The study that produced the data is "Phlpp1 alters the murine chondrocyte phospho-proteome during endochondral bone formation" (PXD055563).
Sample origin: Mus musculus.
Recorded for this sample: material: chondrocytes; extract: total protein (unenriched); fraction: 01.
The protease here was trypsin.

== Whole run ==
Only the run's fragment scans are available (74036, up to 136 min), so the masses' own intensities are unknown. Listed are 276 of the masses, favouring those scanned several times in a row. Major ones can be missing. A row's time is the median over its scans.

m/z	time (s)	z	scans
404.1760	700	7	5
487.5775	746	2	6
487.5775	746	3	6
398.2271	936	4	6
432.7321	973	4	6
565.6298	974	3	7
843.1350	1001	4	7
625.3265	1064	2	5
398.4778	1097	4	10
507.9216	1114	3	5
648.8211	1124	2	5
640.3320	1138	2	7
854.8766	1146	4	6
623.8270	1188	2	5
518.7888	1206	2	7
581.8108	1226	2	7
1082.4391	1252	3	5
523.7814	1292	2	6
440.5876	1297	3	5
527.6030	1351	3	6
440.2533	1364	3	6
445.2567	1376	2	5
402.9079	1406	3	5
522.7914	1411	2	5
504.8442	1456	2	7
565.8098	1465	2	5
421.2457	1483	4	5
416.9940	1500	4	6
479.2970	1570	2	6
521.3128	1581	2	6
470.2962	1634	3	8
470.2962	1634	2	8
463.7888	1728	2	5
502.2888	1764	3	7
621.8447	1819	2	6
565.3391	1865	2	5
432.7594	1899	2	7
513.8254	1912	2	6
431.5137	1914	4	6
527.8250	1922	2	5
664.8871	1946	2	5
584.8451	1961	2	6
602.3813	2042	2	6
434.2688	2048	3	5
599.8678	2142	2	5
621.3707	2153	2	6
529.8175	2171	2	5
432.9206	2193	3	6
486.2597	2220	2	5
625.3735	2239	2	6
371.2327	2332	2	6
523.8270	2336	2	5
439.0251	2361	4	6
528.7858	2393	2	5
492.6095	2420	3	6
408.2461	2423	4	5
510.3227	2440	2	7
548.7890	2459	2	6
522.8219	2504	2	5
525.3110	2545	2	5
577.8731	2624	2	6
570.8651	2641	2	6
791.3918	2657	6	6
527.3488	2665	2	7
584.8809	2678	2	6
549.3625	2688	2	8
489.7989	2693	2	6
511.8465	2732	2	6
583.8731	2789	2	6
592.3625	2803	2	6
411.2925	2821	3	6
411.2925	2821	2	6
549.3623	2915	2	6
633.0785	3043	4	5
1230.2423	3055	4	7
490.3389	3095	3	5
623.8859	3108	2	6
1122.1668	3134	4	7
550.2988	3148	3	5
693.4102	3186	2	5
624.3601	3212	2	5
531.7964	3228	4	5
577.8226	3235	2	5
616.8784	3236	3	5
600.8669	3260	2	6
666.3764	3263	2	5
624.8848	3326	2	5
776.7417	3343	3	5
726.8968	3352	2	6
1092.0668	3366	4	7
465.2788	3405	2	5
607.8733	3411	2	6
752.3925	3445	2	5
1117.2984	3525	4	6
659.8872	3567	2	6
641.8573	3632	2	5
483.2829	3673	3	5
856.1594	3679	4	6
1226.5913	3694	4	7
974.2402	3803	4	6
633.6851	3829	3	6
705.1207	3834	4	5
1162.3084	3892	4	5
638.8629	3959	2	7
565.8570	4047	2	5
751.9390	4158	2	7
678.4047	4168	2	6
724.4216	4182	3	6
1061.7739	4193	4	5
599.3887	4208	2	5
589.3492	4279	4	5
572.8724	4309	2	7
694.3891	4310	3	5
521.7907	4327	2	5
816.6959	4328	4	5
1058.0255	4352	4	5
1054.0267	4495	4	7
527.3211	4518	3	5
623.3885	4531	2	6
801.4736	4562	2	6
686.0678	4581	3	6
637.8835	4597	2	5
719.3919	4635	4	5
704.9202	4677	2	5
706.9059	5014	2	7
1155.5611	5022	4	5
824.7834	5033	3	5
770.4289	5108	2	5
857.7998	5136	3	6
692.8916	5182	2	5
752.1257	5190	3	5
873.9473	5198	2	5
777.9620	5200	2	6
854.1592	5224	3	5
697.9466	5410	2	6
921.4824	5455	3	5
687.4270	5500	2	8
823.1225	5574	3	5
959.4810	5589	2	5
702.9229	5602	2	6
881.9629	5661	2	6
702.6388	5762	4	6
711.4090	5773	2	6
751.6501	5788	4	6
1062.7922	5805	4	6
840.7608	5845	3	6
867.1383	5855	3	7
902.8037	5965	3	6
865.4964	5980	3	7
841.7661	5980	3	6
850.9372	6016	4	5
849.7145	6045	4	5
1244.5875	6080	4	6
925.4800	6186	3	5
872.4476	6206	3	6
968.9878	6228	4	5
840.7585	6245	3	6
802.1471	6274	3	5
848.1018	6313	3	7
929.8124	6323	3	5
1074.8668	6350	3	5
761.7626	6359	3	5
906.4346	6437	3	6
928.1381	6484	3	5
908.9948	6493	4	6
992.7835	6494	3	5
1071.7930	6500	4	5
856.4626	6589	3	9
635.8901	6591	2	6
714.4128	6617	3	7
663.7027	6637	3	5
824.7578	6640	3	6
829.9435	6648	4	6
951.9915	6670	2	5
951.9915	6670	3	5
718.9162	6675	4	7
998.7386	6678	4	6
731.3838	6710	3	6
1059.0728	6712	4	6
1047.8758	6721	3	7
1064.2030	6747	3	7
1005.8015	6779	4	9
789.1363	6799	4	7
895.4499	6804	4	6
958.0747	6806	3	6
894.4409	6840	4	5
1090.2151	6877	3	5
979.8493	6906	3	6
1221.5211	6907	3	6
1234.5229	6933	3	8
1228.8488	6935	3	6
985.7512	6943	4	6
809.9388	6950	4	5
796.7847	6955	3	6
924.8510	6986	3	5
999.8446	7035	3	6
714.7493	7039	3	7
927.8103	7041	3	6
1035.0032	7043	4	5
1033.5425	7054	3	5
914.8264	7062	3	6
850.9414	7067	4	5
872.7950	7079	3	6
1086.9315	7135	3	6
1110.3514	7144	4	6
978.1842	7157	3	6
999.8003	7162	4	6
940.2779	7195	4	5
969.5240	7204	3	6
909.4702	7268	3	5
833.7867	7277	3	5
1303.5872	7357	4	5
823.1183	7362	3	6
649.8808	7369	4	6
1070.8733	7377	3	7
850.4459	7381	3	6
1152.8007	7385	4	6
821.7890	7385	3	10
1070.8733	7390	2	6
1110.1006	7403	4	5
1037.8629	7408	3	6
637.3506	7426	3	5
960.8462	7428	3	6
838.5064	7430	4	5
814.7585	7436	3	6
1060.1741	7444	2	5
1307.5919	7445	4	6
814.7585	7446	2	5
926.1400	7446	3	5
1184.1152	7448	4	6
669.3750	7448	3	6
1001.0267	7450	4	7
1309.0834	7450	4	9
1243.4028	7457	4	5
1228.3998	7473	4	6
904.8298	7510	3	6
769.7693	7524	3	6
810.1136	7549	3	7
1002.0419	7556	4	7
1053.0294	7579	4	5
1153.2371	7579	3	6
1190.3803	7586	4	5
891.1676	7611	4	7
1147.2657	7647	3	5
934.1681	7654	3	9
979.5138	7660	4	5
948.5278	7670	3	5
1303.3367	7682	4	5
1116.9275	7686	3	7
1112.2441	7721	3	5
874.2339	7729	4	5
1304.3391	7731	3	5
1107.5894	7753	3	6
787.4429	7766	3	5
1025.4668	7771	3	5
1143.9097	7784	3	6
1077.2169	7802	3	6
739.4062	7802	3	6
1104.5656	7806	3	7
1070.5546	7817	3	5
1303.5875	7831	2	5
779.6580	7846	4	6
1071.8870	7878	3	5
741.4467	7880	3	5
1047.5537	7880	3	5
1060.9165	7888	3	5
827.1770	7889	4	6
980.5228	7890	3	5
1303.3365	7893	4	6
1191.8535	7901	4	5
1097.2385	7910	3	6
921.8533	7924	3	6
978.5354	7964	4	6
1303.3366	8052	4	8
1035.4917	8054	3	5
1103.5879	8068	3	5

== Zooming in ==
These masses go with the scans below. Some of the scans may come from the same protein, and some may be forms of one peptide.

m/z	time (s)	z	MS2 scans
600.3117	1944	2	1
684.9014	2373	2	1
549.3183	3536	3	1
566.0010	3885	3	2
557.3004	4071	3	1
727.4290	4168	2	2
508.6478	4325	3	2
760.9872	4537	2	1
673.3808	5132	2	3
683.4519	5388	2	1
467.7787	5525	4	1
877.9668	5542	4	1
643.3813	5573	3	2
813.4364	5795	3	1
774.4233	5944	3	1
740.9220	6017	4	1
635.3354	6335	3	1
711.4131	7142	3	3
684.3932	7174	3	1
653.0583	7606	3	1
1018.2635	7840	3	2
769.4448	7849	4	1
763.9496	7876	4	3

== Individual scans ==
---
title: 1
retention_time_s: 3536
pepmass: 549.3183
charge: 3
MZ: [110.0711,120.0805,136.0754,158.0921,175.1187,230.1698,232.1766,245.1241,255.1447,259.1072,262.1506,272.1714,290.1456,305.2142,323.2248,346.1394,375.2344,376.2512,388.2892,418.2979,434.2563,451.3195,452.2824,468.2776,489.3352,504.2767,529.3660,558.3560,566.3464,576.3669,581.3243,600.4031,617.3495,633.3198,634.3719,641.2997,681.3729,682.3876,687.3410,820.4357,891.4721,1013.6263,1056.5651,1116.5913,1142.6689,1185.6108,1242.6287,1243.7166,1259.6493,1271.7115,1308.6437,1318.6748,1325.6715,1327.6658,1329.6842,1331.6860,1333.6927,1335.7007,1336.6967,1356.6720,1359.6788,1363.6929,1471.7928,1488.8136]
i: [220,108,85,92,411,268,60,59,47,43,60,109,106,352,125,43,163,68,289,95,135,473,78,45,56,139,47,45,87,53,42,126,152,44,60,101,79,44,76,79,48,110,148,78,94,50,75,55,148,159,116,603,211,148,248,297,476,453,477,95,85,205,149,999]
Fragment assignments: 120.08 F immonium, 158.09 y_1-NH3, 175.12 y_1, 245.12 y_2-NH3, 262.15 y_2, 305.21 tag ion, 375.23 y_3, 434.26 b_1, 504.28 y_4, 581.32 b_2, 633.32 y_5, 1013.63 b_3, 1142.67 b_4, 1243.72 a_5, 1271.71 b_5
Peptide call: [TMTpro]-EFK[TMTpro]EEISR
Confidence in the match: 99%

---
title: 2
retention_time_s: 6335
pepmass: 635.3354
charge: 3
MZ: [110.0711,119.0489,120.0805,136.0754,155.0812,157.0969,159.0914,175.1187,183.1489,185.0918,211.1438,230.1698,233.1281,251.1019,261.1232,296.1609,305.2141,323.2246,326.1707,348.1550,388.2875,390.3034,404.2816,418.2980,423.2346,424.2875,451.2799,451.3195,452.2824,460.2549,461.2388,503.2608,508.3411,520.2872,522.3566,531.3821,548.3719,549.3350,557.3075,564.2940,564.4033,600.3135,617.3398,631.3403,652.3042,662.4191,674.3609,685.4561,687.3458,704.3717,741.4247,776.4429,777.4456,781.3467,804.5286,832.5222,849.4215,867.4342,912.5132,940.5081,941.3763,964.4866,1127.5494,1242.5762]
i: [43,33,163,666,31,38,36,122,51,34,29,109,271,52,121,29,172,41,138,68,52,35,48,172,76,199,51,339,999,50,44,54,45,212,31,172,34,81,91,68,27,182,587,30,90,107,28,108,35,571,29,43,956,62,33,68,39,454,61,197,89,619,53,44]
Fragment assignments: 120.08 F immonium, 136.08 Y immonium, 157.10 internal SP-CO, 175.12 y_1, 183.15 internal PI-CO, 185.09 internal SP, 211.14 internal PI, 233.13 internal YP-CO, 251.10 internal YS, 261.12 internal YP, 296.16 internal PPT, 305.21 tag ion, 326.17 internal PID, 348.16 internal PYS, 423.23 y_3, 424.29 a_1, 452.28 b_1, 503.26 y_4-NH3, 520.29 y_4, 549.34 b_2, 600.31 y_5-NH3, 617.34 y_5, 662.42 b_3, 687.35 y_6-NH3, 704.37 y_6, 777.45 b_4, 849.42 y_7-H2O, 867.43 y_7, 912.51 a_5, 940.51 b_5, 964.49 y_8, 1127.55 y_9, 1242.58 y_10
Peptide call: [TMTpro]-FPIDYPYSPPTFR
Confidence in the match: 99%

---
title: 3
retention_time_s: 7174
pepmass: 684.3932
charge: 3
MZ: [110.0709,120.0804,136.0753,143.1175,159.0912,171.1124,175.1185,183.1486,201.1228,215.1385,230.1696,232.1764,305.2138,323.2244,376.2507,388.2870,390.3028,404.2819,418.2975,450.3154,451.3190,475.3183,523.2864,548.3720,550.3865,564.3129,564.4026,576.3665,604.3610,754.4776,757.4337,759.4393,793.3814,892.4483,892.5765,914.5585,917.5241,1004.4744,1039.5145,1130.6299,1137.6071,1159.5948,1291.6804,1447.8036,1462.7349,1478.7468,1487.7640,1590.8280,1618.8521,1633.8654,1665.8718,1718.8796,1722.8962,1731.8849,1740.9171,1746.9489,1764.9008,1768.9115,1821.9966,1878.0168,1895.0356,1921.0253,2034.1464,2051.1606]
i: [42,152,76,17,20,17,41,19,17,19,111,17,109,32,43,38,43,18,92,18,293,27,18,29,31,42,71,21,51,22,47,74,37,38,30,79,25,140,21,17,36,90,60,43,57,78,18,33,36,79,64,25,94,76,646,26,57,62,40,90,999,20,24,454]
Fragment assignments: 120.08 F immonium, 305.21 tag ion, 390.30 a_1, 418.30 b_1, 451.32 y_1, 475.32 b_2, 564.40 y_2, 576.37 a_3, 604.36 b_3, 892.58 y_5, 1130.63 y_7, 1159.59 b_8, 1447.80 y_10, 1487.76 b_11, 1633.87 y_12, 2051.16 prec
Peptide call: [TMTpro]-IGEGFLTDLSQLK[TMTpro] and a sodium ion in place of a proton (+21.982 Da), position not fixed by the fragments
Confidence in the match: 90%

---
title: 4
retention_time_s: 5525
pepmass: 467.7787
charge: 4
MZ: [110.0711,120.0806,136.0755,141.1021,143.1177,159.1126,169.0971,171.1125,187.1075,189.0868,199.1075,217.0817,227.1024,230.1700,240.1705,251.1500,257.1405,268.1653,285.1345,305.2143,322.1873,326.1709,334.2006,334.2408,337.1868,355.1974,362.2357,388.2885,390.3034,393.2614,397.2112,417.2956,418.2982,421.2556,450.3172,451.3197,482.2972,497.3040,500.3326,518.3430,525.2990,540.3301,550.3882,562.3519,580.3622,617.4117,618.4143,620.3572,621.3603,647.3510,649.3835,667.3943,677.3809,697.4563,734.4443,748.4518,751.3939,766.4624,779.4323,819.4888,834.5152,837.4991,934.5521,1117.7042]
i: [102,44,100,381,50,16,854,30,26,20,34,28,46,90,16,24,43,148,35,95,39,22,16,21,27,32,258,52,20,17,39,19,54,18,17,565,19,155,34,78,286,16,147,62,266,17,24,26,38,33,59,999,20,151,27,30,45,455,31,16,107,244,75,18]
Fragment assignments: 110.07 H immonium, 120.08 F immonium, 136.08 Y immonium, 305.21 tag ion, 322.19 internal ALH, 326.17 internal PEV, 334.24 a_1, 362.24 b_1, 397.21 internal PEVA, 421.26 internal VALH, 451.32 y_1, 497.30 a_2, 525.30 b_2, 550.39 y_2, 647.35 internal PEVALH, 697.46 y_3, 751.39 b_4, 834.52 y_4, 934.55 prec^2, 1117.70 y_7
Peptide call: [TMTpro]-GYPEVALHFVK[TMTpro]
Confidence in the match: 99%

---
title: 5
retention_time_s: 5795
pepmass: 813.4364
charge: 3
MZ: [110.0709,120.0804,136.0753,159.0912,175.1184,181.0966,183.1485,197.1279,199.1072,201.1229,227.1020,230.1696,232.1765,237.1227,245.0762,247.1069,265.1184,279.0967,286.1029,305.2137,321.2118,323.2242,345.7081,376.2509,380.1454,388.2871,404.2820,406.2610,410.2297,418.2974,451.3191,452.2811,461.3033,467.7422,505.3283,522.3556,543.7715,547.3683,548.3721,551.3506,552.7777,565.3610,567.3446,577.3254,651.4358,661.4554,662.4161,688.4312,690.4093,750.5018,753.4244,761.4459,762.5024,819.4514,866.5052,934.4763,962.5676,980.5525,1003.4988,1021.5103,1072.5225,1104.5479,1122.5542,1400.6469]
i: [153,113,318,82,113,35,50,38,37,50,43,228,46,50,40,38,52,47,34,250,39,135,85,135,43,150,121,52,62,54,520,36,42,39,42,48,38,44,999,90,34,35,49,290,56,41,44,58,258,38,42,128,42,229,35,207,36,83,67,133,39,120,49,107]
Fragment assignments: 136.08 Y immonium, 237.12 internal TY-CO, 245.08 internal EN[Deamidated], 247.11 internal TY-H2O, 265.12 internal TY, 279.10 internal YD, 305.21 tag ion, 376.25 b_1, 380.15 internal TYD, 451.32 y_1, 548.37 y_2, 577.33 b_3, 661.46 y_3, 662.42 a_4, 690.41 b_4, 762.50 y_4, 819.45 b_5, 934.48 b_6, 1003.50 b_7-H2O, 1021.51 b_7, 1104.55 b_8-H2O, 1122.55 b_8, 1400.65 b_10
Peptide call: [TMTpro]-ASNLEN[Deamidated]STYDLYTIPK[TMTpro]
Confidence in the match: 99%

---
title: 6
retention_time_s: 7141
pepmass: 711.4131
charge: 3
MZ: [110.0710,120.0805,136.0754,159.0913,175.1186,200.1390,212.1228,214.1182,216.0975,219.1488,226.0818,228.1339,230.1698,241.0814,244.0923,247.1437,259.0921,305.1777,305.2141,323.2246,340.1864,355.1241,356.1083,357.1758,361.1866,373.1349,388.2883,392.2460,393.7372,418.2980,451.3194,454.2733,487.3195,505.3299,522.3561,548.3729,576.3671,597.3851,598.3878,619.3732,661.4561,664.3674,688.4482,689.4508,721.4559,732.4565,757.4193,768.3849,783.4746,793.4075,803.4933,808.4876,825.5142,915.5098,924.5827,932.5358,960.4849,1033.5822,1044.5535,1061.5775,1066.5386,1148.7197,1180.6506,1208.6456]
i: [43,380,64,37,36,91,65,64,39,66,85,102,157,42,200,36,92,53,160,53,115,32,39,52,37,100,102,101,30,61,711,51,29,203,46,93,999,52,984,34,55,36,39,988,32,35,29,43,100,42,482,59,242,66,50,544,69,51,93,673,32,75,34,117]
Fragment assignments: 120.08 F immonium, 200.14 internal IN-CO, 214.12 internal VN, 216.10 internal NE-CO, 219.15 internal FV-CO, 226.08 internal NE-H2O, 228.13 internal IN, 241.08 internal EE-H2O, 244.09 internal NE, 247.14 internal FV, 259.09 internal EE, 305.21 tag ion, 355.12 internal NEE-H2O, 357.18 internal INE, 361.19 internal FVN, 373.13 internal NEE, 392.25 b_1, 451.32 y_1, 487.32 b_2-H2O, 505.33 b_2, 548.37 a_3, 576.37 b_3, 598.39 y_2, 661.46 a_4, 689.45 b_4, 803.49 b_5, 808.49 y_4-NH3, 825.51 y_4, 915.51 b_6-NH3, 924.58 y_5, 932.54 b_6, 1033.58 a_7, 1044.55 b_7-NH3, 1061.58 b_7, 1180.65 a_8, 1208.65 b_8
Peptide call: [TMTpro]-SLAINEEFVNIFK[TMTpro]
Confidence in the match: 99%

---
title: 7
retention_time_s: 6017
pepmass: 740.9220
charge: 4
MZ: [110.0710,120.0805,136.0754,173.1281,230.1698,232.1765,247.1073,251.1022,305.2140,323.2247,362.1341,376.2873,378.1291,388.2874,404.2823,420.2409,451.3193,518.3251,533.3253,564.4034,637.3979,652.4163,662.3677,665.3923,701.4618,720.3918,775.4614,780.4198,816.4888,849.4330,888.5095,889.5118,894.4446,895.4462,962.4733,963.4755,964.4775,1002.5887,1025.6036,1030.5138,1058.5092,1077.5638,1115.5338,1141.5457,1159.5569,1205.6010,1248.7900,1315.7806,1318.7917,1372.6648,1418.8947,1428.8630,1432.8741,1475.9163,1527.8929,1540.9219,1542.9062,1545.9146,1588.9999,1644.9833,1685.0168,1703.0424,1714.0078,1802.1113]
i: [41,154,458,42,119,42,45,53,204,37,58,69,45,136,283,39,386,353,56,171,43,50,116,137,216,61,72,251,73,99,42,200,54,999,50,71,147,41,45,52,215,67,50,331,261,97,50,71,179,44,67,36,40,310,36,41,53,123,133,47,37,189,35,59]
Fragment assignments: 110.07 H immonium, 120.08 F immonium, 136.08 Y immonium, 305.21 tag ion, 376.29 a_1, 378.13 internal FDD, 404.28 b_1, 451.32 y_1, 518.33 b_2, 564.40 y_2, 637.40 a_3, 665.39 b_3, 701.46 y_3, 780.42 b_4, 816.49 y_4, 895.45 b_5, 1030.51 a_6, 1058.51 b_6, 1141.55 b_7-H2O, 1159.56 b_7, 1248.79 y_5, 1372.66 b_9, 1418.89 y_7, 1475.92 y_8, 1589.00 y_9, 1703.04 y_10, 1802.11 y_11
Peptide call: [TMTpro]-VNFDDYTVNLGGLK[TMTpro]DHIK[TMTpro]
Confidence in the match: 99%

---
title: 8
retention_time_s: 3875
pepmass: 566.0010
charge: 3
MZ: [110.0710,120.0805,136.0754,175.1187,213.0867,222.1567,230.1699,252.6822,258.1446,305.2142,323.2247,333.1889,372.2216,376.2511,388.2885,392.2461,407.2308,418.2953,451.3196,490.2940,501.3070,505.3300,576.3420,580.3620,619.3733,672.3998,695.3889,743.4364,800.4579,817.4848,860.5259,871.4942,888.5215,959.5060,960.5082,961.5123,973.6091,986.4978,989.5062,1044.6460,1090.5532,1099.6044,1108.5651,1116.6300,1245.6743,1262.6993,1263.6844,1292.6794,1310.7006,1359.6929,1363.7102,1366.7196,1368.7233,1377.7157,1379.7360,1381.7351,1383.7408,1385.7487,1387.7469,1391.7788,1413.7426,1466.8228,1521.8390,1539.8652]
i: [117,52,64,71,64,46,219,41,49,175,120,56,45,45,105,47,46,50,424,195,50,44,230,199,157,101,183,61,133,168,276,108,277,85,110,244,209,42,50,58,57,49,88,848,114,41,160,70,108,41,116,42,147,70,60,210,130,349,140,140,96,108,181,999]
Fragment assignments: 305.21 tag ion, 372.22 b_4-NH3^2, 451.32 y_1, 501.31 b_7^2, 576.34 b_2, 580.36 y_2, 672.40 b_3-NH3, 695.39 y_3, 743.44 b_4-NH3, 800.46 b_5-NH3, 817.48 b_5, 860.53 a_6, 871.49 b_6-NH3, 888.52 b_6, 1099.60 b_8-NH3, 1116.63 b_8, 1245.67 b_9
Peptide call: [TMTpro]-RDLAGALDEK[TMTpro]
Confidence in the match: 99%

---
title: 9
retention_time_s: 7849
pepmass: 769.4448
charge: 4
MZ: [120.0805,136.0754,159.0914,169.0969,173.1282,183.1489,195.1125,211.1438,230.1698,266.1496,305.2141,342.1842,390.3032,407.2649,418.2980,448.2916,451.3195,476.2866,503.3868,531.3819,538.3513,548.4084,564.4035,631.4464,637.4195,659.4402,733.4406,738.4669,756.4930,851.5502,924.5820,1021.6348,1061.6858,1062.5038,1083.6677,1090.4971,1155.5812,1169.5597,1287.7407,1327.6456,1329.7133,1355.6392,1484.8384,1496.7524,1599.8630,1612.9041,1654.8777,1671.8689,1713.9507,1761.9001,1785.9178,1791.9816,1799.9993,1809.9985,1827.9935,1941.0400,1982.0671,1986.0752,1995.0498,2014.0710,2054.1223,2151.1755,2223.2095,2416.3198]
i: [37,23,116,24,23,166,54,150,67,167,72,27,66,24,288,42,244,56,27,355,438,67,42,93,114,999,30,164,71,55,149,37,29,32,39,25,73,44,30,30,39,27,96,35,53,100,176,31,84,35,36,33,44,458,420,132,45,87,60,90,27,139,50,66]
Fragment assignments: 159.09 W immonium, 169.10 internal PA, 183.15 internal PI-CO, 195.11 internal PP, 211.14 internal PI, 266.15 internal PPA, 305.21 tag ion, 342.18 internal PIM, 390.30 a_1, 418.30 b_1, 451.32 y_1, 476.29 internal PPAPI, 503.39 a_2, 531.38 b_2, 538.35 y_2, 631.45 a_3, 637.42 y_3, 659.44 b_3, 738.47 y_4, 756.49 b_4, 851.55 y_5, 924.58 b_6, 1021.63 b_7, 1061.69 y_7, 1599.86 y_11, 1612.90 b_12, 1713.95 b_13, 1791.98 y_13-H2O, 1800.00 a_14, 1810.00 y_13, 1827.99 b_14, 1941.04 y_14, 1986.08 a_15, 2014.07 b_15, 2054.12 y_15, 2151.18 y_16, 2416.32 y_19
Peptide call: [TMTpro]-LLQPPAPIMPLDTNWPLLTVSK[TMTpro] + a sodium ion in place of a proton (+21.982 Da) (site open)
Confidence in the match: 90%

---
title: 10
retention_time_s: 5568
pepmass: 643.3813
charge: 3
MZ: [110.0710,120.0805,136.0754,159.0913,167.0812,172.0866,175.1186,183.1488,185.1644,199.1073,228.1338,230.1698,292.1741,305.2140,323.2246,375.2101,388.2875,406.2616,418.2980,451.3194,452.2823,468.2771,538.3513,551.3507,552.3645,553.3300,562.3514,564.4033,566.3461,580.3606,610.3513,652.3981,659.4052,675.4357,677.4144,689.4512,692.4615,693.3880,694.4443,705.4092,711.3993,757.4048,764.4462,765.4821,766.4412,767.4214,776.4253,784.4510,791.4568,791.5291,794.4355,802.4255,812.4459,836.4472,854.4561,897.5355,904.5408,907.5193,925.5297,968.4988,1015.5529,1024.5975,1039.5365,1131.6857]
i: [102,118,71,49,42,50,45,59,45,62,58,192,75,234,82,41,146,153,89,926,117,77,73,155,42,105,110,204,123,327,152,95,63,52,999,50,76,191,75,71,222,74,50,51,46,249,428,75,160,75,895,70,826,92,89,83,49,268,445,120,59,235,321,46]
Fragment assignments: 120.08 F immonium, 228.13 internal IN, 305.21 tag ion, 406.26 b_1, 451.32 y_1, 553.33 b_2, 562.35 y_2-H2O, 580.36 y_2, 610.35 b_3, 659.41 y_3-H2O, 677.41 y_3, 693.39 b_4-H2O, 711.40 b_4, 784.45 a_5, 791.46 y_4, 794.44 b_5-H2O, 812.45 b_5, 897.54 a_6, 904.54 y_5, 907.52 b_6-H2O, 925.53 b_6, 1024.60 b_7
Peptide call: [TMTpro]-TFGTTIVINPEK[TMTpro]
Confidence in the match: 99%

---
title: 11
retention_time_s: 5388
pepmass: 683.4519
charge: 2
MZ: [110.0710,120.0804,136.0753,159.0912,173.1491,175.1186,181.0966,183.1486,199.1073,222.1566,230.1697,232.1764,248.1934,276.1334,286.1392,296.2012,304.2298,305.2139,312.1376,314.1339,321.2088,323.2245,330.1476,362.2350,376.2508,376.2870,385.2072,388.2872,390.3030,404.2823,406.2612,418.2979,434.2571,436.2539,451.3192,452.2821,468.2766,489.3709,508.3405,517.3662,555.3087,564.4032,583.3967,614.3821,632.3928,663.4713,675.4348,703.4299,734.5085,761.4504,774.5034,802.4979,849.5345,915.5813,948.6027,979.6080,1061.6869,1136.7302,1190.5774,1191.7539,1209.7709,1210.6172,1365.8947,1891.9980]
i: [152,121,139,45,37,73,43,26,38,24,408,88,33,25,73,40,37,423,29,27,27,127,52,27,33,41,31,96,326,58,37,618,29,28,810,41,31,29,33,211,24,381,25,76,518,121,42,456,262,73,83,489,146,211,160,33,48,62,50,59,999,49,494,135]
Fragment assignments: 286.14 internal VDA, 305.21 tag ion, 385.21 internal VDAV, 390.30 a_1, 418.30 b_1, 451.32 y_1, 489.37 a_2, 517.37 b_2, 564.40 y_2, 614.38 b_3-H2O, 632.39 b_3, 663.47 y_3, 675.43 a_4, 703.43 b_4, 734.51 y_4, 774.50 a_5, 802.50 b_5, 849.53 y_5, 915.58 b_6, 948.60 y_6, 1365.89 prec
Peptide call: [TMTpro]-IVDAVIK[TMTpro]
Confidence in the match: 99%

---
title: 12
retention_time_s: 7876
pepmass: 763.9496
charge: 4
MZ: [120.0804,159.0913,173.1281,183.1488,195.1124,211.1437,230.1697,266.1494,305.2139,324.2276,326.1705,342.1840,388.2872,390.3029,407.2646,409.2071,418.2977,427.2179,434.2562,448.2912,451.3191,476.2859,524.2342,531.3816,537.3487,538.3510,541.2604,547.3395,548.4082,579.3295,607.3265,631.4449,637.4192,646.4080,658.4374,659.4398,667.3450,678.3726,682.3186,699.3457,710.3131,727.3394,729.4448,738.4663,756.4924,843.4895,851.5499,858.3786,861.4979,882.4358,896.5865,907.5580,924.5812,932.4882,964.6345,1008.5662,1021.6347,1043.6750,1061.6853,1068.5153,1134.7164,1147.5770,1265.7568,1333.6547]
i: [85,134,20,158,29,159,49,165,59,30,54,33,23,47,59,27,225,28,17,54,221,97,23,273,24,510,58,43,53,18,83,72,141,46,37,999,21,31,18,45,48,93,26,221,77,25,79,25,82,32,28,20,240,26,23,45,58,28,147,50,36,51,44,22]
Compared with scan 9, this peptide measures about 21.98 Da lighter. The peaks in common include scan 9's b_6, b_7, y_1, y_2, y_3, y_4, y_5 and y_7.
Fragment assignments: 159.09 W immonium, 183.15 internal PI-CO, 195.11 internal PP, 211.14 internal PI, 266.15 internal PPA, 305.21 tag ion, 324.23 internal PLL, 326.17 internal PLD, 342.18 internal PIM, 390.30 a_1, 418.30 b_1, 427.22 internal PLDT, 451.32 y_1, 476.29 internal PPAPI, 531.38 b_2, 538.35 y_2, 541.26 internal PLDTN, 607.33 internal PPAPIM, 631.44 a_3, 637.42 y_3, 659.44 b_3, 667.35 internal PIMPLD, 727.34 internal PLDTNW, 738.47 y_4, 756.49 b_4, 851.55 y_5, 896.59 a_6, 907.56 b_6-NH3, 924.58 b_6, 964.63 y_6, 1021.63 b_7, 1043.68 y_7-H2O, 1061.69 y_7, 1134.72 b_8, 1265.76 b_9
Peptide call: [TMTpro]-LLQPPAPIMPLDTNWPLLTVSK[TMTpro]
Confidence in the match: 99%

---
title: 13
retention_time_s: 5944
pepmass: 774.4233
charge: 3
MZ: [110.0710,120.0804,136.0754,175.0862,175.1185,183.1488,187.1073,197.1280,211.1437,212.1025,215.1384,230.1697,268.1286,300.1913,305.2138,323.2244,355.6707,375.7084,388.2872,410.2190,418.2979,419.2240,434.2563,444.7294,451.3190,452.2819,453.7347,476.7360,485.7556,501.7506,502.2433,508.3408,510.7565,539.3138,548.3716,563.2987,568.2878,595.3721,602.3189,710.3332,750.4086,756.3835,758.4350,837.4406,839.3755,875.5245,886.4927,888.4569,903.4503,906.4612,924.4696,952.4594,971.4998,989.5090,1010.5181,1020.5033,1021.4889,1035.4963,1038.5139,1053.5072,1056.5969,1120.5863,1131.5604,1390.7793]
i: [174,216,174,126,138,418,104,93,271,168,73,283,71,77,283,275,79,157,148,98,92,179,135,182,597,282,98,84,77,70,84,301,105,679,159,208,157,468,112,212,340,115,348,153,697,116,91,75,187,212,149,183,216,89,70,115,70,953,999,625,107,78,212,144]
Fragment assignments: 136.08 Y immonium, 305.21 tag ion, 434.26 b_1, 451.32 y_1, 508.34 y_2, 563.30 b_2, 595.37 y_3, 710.33 b_3, 758.44 y_4, 839.38 b_4, 886.49 y_5, 888.46 b_5-CH4SO, 924.47 a_5, 952.46 b_5, 989.51 b_6-CH4SO, 1035.50 b_6-H2O, 1053.51 b_6, 1056.60 y_7
Peptide call: [TMTpro]-EEM[Oxidation]ELTLVGLQYSGK[TMTpro]
Confidence in the match: 99%

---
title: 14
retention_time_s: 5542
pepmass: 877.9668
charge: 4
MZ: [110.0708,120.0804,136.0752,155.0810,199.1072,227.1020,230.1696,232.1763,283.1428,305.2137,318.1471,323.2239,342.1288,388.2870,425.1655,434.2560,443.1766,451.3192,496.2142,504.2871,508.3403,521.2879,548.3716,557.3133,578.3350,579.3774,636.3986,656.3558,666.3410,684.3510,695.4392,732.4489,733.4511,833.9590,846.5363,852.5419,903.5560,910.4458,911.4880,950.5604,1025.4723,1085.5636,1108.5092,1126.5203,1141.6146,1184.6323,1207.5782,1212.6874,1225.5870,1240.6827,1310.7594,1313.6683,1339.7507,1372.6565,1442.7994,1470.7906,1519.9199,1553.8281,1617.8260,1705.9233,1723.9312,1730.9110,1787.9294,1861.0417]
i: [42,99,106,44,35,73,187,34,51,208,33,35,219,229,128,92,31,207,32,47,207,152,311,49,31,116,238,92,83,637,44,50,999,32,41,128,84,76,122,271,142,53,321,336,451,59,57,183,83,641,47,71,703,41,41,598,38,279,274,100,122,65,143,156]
Fragment assignments: 110.07 H immonium, 120.08 F immonium, 136.08 Y immonium, 305.21 tag ion, 342.13 internal PED, 434.26 b_1, 443.18 internal PEDT, 451.32 y_1, 521.29 b_2, 548.37 y_2, 656.36 a_3, 666.34 b_3-H2O, 684.35 b_3, 695.44 y_3, 910.45 b_5, 911.49 internal PEDHK[TMTpro], 950.56 y_6, 1025.47 b_6, 1108.51 b_7-H2O, 1126.52 b_7, 1207.58 b_8-H2O, 1225.59 b_8, 1372.66 b_9, 1519.92 y_8, 1861.04 y_11
Peptide call: [TMTpro]-ESYPEDTVFYIPEDHK[TMTpro]PGTFPK[TMTpro]
Confidence in the match: 99%
Likely interfering peptide: [TMTpro]-K[TMTpro]DC[Carbamidomethyl]EVVMM[Oxidation]IGLPGAGK[TMTpro] (3+, m/z 878.49): 508.34 y_2, 579.38 y_3, 636.40 y_4, 733.45 y_5, 846.54 y_6, 852.54 b_2, 903.56 y_7, 1141.61 b_4, 1240.68 b_5, 1339.75 b_6, 1470.79 b_7, 1617.83 b_8, 1730.91 b_9, 1787.93 b_10

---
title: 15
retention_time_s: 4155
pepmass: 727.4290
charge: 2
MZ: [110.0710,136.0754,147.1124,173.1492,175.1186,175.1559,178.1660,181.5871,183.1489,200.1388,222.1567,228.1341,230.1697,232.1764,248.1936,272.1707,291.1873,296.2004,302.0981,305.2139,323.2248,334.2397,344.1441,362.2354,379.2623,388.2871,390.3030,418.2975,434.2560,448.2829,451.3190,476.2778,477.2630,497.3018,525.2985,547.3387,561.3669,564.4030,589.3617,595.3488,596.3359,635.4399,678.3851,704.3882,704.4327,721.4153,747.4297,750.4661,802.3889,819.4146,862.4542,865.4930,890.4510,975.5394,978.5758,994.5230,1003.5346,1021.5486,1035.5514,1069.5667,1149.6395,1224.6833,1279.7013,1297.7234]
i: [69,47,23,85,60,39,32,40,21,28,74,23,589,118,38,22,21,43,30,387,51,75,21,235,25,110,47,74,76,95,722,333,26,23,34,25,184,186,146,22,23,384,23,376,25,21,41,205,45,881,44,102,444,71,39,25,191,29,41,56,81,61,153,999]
Fragment assignments: 200.14 internal NL-CO, 228.13 internal NL, 302.10 internal DDA, 305.21 tag ion, 334.24 a_1, 344.14 internal LDD, 362.24 b_1, 448.28 a_2, 451.32 y_1, 476.28 b_2, 561.37 a_3, 564.40 y_2, 589.36 b_3, 635.44 y_3, 704.39 b_4, 750.47 y_4, 802.39 b_5-NH3, 819.41 b_5, 862.45 a_6, 865.49 y_5, 890.45 b_6, 975.54 a_7, 978.58 y_6, 1003.53 b_7
Peptide call: [TMTpro]-GNLDDALK[TMTpro]
Confidence in the match: 99%

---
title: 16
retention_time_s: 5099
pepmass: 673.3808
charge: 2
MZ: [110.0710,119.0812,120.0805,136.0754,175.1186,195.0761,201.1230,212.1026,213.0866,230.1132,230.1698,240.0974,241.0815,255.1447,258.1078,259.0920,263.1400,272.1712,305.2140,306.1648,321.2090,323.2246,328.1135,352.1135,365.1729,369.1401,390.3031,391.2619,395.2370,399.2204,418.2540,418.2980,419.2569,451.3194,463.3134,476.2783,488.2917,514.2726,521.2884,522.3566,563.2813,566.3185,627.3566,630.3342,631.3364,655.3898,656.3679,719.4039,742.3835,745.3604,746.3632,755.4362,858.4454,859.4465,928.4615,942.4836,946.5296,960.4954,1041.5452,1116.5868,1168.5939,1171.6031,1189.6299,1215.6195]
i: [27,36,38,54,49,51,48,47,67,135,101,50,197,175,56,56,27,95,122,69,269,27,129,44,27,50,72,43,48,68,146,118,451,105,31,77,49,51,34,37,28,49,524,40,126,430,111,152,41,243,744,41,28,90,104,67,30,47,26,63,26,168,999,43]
Fragment assignments: 175.12 y_1, 255.14 y_2-NH3, 272.17 y_2, 305.21 tag ion, 390.30 a_1, 418.30 b_1, 514.27 y_5, 627.36 y_6, 719.40 b_3, 742.38 y_7, 928.46 y_8, 946.53 b_6
Peptide call: [TMTpro]-LWDIGGQPR
Confidence in the match: 60%
Close rivals: [TMTpro]-IWDIGGQPR [40%]
Mass alone cannot separate the I and L versions.

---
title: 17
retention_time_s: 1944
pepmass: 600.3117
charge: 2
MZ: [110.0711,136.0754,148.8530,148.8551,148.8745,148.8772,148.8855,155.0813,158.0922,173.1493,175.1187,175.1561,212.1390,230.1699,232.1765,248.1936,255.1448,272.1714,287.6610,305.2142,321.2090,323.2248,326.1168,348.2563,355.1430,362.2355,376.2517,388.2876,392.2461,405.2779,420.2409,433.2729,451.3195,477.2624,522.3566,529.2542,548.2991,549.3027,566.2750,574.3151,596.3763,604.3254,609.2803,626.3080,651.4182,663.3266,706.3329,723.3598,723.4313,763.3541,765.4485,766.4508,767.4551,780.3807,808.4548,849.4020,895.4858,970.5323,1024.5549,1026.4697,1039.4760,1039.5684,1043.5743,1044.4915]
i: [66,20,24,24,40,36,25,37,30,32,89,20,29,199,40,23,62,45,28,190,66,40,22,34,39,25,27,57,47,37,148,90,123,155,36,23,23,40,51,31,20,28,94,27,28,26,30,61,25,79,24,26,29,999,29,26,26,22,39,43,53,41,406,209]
Fragment assignments: 155.08 internal GP, 158.09 y_1-NH3, 175.12 y_1, 255.14 y_2-NH3, 272.17 y_2, 305.21 tag ion, 355.14 internal PPC[Carbamidomethyl], 392.25 a_1, 420.24 b_1, 477.26 b_2, 529.25 y_4, 574.32 b_3, 609.28 y_5-NH3, 626.31 y_5, 706.33 y_6-NH3, 723.36 y_6, 763.35 y_7-NH3, 780.38 y_7
Peptide call: [TMTpro]-N[Deamidated]GPPPC[Carbamidomethyl]PR
Confidence in the match: 99%

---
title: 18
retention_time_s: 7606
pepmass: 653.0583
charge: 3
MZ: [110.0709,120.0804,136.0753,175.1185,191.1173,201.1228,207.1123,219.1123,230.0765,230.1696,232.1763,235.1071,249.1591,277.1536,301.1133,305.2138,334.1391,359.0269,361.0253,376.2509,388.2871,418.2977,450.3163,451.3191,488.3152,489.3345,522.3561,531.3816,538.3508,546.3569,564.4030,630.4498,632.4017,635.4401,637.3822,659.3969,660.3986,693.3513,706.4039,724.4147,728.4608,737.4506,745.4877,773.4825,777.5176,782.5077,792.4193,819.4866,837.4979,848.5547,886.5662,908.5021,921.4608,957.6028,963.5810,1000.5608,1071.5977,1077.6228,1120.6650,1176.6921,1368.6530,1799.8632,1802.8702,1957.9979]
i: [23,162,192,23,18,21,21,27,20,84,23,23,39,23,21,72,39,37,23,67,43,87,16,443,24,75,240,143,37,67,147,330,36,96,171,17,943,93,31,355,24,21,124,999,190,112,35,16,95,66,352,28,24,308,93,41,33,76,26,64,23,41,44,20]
Fragment assignments: 136.08 Y immonium, 201.12 internal LS, 207.11 internal AY-CO, 235.11 internal AY, 249.16 internal YL-CO, 277.15 internal YL, 305.21 tag ion, 376.25 b_1, 451.32 y_1, 489.33 b_2, 522.36 y_2, 546.36 b_3, 632.40 a_4, 637.38 y_3, 660.40 b_4, 706.40 y_10^2, 724.41 y_4, 745.49 a_5, 773.48 b_5, 819.49 y_5-H2O, 837.50 y_5, 886.57 b_6, 957.60 b_7, 1000.56 y_6, 1071.60 y_7, 1120.67 b_8
Peptide call: [TMTpro]-ALGNILAYLSDAK[TMTpro]
Confidence in the match: 99%

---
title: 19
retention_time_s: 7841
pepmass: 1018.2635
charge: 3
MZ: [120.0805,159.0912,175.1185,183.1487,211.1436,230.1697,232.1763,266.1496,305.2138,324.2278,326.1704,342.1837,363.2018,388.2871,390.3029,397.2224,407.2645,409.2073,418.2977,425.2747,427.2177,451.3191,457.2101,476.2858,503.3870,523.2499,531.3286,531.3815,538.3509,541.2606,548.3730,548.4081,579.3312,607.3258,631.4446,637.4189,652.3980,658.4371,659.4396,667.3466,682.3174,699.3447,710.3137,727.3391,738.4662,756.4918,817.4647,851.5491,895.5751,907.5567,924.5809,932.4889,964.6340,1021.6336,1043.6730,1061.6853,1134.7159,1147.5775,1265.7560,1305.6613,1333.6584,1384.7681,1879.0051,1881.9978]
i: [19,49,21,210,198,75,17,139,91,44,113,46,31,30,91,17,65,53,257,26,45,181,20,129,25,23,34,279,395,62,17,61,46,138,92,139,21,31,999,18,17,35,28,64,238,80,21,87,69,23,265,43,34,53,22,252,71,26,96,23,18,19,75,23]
Same neutral mass as scan 12, at another charge. Shared peaks include that scan's b_9, y_1, y_2, y_3, y_4, y_5, y_6 and y_7.
Fragment assignments: 159.09 W immonium, 183.15 internal PI-CO, 211.14 internal PI, 266.15 internal PPA, 305.21 tag ion, 324.23 internal PLL, 326.17 internal PLD, 342.18 internal PIM, 363.20 internal PPAP, 390.30 a_1, 397.22 internal WPL, 418.30 b_1, 425.27 internal PLLT, 427.22 internal PLDT, 451.32 y_1, 457.21 internal MPLD, 476.29 internal PPAPI, 503.39 a_2, 531.38 b_2, 538.35 y_2, 541.26 internal PLDTN, 607.33 internal PPAPIM, 631.44 a_3, 637.42 y_3, 659.44 b_3, 667.35 internal PIMPLD, 727.34 internal PLDTNW, 738.47 y_4, 756.49 b_4, 851.55 y_5, 907.56 b_6-NH3, 924.58 b_6, 964.63 y_6, 1021.63 b_7, 1043.67 y_7-H2O, 1061.69 y_7, 1134.72 b_8, 1265.76 b_9
Peptide call: [TMTpro]-LLQPPAPIMPLDTNWPLLTVSK[TMTpro]
Confidence in the match: 99%

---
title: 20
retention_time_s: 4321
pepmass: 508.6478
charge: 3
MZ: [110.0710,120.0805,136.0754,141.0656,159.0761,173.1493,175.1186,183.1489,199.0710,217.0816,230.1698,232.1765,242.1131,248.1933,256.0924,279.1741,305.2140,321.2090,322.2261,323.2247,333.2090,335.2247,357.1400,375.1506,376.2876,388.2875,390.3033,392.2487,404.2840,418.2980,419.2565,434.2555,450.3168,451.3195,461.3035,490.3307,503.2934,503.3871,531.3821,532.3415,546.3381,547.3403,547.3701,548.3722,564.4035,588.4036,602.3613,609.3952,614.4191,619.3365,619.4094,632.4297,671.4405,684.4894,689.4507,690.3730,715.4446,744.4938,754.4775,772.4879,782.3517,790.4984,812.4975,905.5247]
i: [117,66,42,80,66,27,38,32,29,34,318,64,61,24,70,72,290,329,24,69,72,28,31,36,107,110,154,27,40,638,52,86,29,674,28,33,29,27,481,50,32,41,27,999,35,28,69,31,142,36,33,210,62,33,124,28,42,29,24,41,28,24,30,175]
Fragment assignments: 141.07 internal TG-H2O, 159.08 internal TG, 199.07 internal TD-H2O, 217.08 internal TD, 305.21 tag ion, 375.15 internal TGTD, 390.30 a_1, 418.30 b_1, 451.32 y_1, 503.39 a_2, 531.38 b_2, 548.37 y_2, 614.42 b_3-H2O, 619.41 y_3, 632.43 b_3, 671.44 b_4-H2O, 689.45 b_4, 772.49 b_5-H2O, 790.50 b_5, 905.52 b_6
Peptide call: [TMTpro]-ILTGTDAPK[TMTpro]
Confidence in the match: 99%

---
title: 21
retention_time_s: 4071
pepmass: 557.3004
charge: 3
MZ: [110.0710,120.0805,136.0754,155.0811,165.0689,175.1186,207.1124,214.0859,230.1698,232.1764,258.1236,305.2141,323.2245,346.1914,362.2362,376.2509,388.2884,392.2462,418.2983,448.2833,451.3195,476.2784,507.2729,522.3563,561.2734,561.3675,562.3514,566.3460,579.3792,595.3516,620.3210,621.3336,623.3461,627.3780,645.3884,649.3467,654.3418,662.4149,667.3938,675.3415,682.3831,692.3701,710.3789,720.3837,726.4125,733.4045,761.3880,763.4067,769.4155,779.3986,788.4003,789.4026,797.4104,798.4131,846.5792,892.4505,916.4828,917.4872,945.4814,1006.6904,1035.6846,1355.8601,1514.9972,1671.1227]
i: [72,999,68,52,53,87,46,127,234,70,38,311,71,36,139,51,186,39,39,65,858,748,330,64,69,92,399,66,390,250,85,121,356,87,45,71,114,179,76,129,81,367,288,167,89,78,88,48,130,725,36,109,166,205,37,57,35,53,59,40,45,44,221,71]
Fragment assignments: 120.08 F immonium, 305.21 tag ion, 362.24 b_1, 448.28 a_2, 451.32 y_1, 476.28 b_2, 561.37 y_2-H2O, 562.35 y_2-NH3, 579.38 y_2, 595.35 a_3, 623.35 b_3, 662.41 y_3-CH4SO, 682.38 a_4, 692.37 b_4-H2O, 710.38 b_4, 726.41 y_3, 769.42 a_5, 779.40 b_5-H2O, 797.41 b_5
Peptide call: [TMTpro]-GNFSSFM[Oxidation]QK[TMTpro]
Confidence in the match: 99%

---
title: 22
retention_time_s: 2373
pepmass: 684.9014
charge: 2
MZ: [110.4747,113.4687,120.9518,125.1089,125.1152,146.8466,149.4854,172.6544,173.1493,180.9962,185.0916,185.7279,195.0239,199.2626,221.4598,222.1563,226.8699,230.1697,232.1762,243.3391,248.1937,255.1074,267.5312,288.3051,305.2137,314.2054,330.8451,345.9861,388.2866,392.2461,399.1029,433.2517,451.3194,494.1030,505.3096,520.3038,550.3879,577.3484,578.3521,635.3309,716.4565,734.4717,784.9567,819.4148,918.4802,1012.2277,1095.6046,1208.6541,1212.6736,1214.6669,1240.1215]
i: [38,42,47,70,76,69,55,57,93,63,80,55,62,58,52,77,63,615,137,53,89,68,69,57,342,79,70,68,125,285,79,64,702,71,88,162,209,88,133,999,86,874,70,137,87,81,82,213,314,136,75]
Fragment assignments: 185.09 internal PS, 305.21 tag ion, 392.25 b_1, 451.32 y_1, 520.30 b_2, 550.39 y_2, 635.33 b_3, 716.46 y_4-H2O, 734.47 y_4, 819.41 b_5, 918.48 b_6
Peptide call: [TMTpro]-SQDPSVK[TMTpro]
Confidence in the match: 95%

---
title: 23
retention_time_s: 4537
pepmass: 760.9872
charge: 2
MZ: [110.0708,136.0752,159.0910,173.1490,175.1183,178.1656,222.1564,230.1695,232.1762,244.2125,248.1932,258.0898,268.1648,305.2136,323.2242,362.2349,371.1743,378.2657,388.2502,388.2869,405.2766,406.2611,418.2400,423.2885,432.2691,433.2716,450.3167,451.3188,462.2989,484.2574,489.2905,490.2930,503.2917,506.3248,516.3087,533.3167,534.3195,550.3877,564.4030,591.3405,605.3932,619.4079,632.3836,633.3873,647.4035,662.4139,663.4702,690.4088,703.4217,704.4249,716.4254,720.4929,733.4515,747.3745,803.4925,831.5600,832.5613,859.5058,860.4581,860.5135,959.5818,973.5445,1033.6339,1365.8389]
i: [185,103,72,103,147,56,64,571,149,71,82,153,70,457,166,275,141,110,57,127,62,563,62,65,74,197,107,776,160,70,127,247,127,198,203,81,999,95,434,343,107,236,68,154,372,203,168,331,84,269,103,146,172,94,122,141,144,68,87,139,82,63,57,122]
Fragment assignments: 268.16 internal VPA, 305.21 tag ion, 378.27 a_1, 406.26 b_1, 451.32 y_1, 506.32 a_2, 516.31 b_2-H2O, 534.32 b_2, 564.40 y_2, 591.34 b_3, 662.41 a_4, 663.47 y_3, 690.41 b_4, 831.56 y_5, 832.56 y_5 13C
Peptide call: [TMTpro]-TQGVPAVLK[TMTpro]
Confidence in the match: 90%

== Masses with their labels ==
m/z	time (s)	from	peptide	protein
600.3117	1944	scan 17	[TMTpro]-N[Deamidated]GPPPC[Carbamidomethyl]PR	Hcfc1
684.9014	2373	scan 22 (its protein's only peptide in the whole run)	[TMTpro]-SQDPSVK[TMTpro]	Tp53bp2 (rests on one peptide)
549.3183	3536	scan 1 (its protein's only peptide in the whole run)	[TMTpro]-EFK[TMTpro]EEISR	Ubqln4 (rests on one peptide)
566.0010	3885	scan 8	[TMTpro]-RDLAGALDEK[TMTpro]	Arl8a
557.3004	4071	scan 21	[TMTpro]-GNFSSFM[Oxidation]QK[TMTpro]	Gfpt1
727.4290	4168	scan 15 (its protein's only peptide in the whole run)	[TMTpro]-GNLDDALK[TMTpro]	Nub1 (rests on one peptide)
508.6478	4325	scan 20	[TMTpro]-ILTGTDAPK[TMTpro]	Smarca4
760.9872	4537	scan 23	[TMTpro]-TQGVPAVLK[TMTpro]	Hcfc1
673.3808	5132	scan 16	[TMTpro]-LWDIGGQPR (I or L uncertain)	Arl8a (or a close relative)
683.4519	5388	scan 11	[TMTpro]-IVDAVIK[TMTpro]	Smarca4
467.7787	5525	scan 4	[TMTpro]-GYPEVALHFVK[TMTpro]	Copa
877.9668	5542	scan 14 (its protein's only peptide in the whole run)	[TMTpro]-ESYPEDTVFYIPEDHK[TMTpro]PGTFPK[TMTpro]	Dlc1 (rests on one peptide)
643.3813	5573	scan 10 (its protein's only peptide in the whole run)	[TMTpro]-TFGTTIVINPEK[TMTpro]	Cul4a (rests on one peptide)
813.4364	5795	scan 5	[TMTpro]-ASNLEN[Deamidated]STYDLYTIPK[TMTpro]	Copa
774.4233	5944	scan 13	[TMTpro]-EEM[Oxidation]ELTLVGLQYSGK[TMTpro]	Arl8a (or a close relative)
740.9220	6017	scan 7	[TMTpro]-VNFDDYTVNLGGLK[TMTpro]DHIK[TMTpro]	Gfpt1
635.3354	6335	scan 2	[TMTpro]-FPIDYPYSPPTFR	Ube2r2
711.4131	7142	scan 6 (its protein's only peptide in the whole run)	[TMTpro]-SLAINEEFVNIFK[TMTpro]	Cog6 (rests on one peptide)
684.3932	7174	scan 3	[TMTpro]-IGEGFLTDLSQLK[TMTpro], carrying a sodium ion in place of a proton (+21.982 Da) at an undetermined site	Pygb
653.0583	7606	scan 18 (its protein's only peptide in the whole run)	[TMTpro]-ALGNILAYLSDAK[TMTpro]	Pald1 (rests on one peptide)
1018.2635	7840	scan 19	[TMTpro]-LLQPPAPIMPLDTNWPLLTVSK[TMTpro]	Copa
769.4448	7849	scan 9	[TMTpro]-LLQPPAPIMPLDTNWPLLTVSK[TMTpro] plus a sodium ion in place of a proton (+21.982 Da), site not determined	Copa
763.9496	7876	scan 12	[TMTpro]-LLQPPAPIMPLDTNWPLLTVSK[TMTpro]	Copa

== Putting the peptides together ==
- Scans 4, 5, 9, 12 and 19: 3 peptides of Coatomer subunit alpha (Copa, Q8CIE6). These scans cover residues 383-398, 633-643 and 794-815 of its 1224 residues.
- Scans 7 and 21: 2 peptides of Glutamine--fructose-6-phosphate aminotransferase [isomerizing] 1 (Gfpt1, P47856). These scans cover residues 335-343 and 360-377 of its 697 residues.
- Scans 8, 13 and 16: 3 peptides of ADP-ribosylation factor-like protein 8A (Arl8a, Q8VEH3). These scans cover residues 19-33, 69-77 and 132-141 of its 186 residues. 2 of the peptides could also come from a close relative.
- Scans 11 and 20: 2 peptides of SWI/SNF-related matrix-associated actin-dependent regulator of chromatin subfamily A member 4 (Smarca4, Q3TKT4). These scans cover residues 627-635 and 1432-1438 of its 1613 residues.
- Scans 17 and 23: 2 peptides of Host cell factor 1 (Hcfc1, Q61191). These scans cover residues 130-137 and 480-488 of its 2045 residues.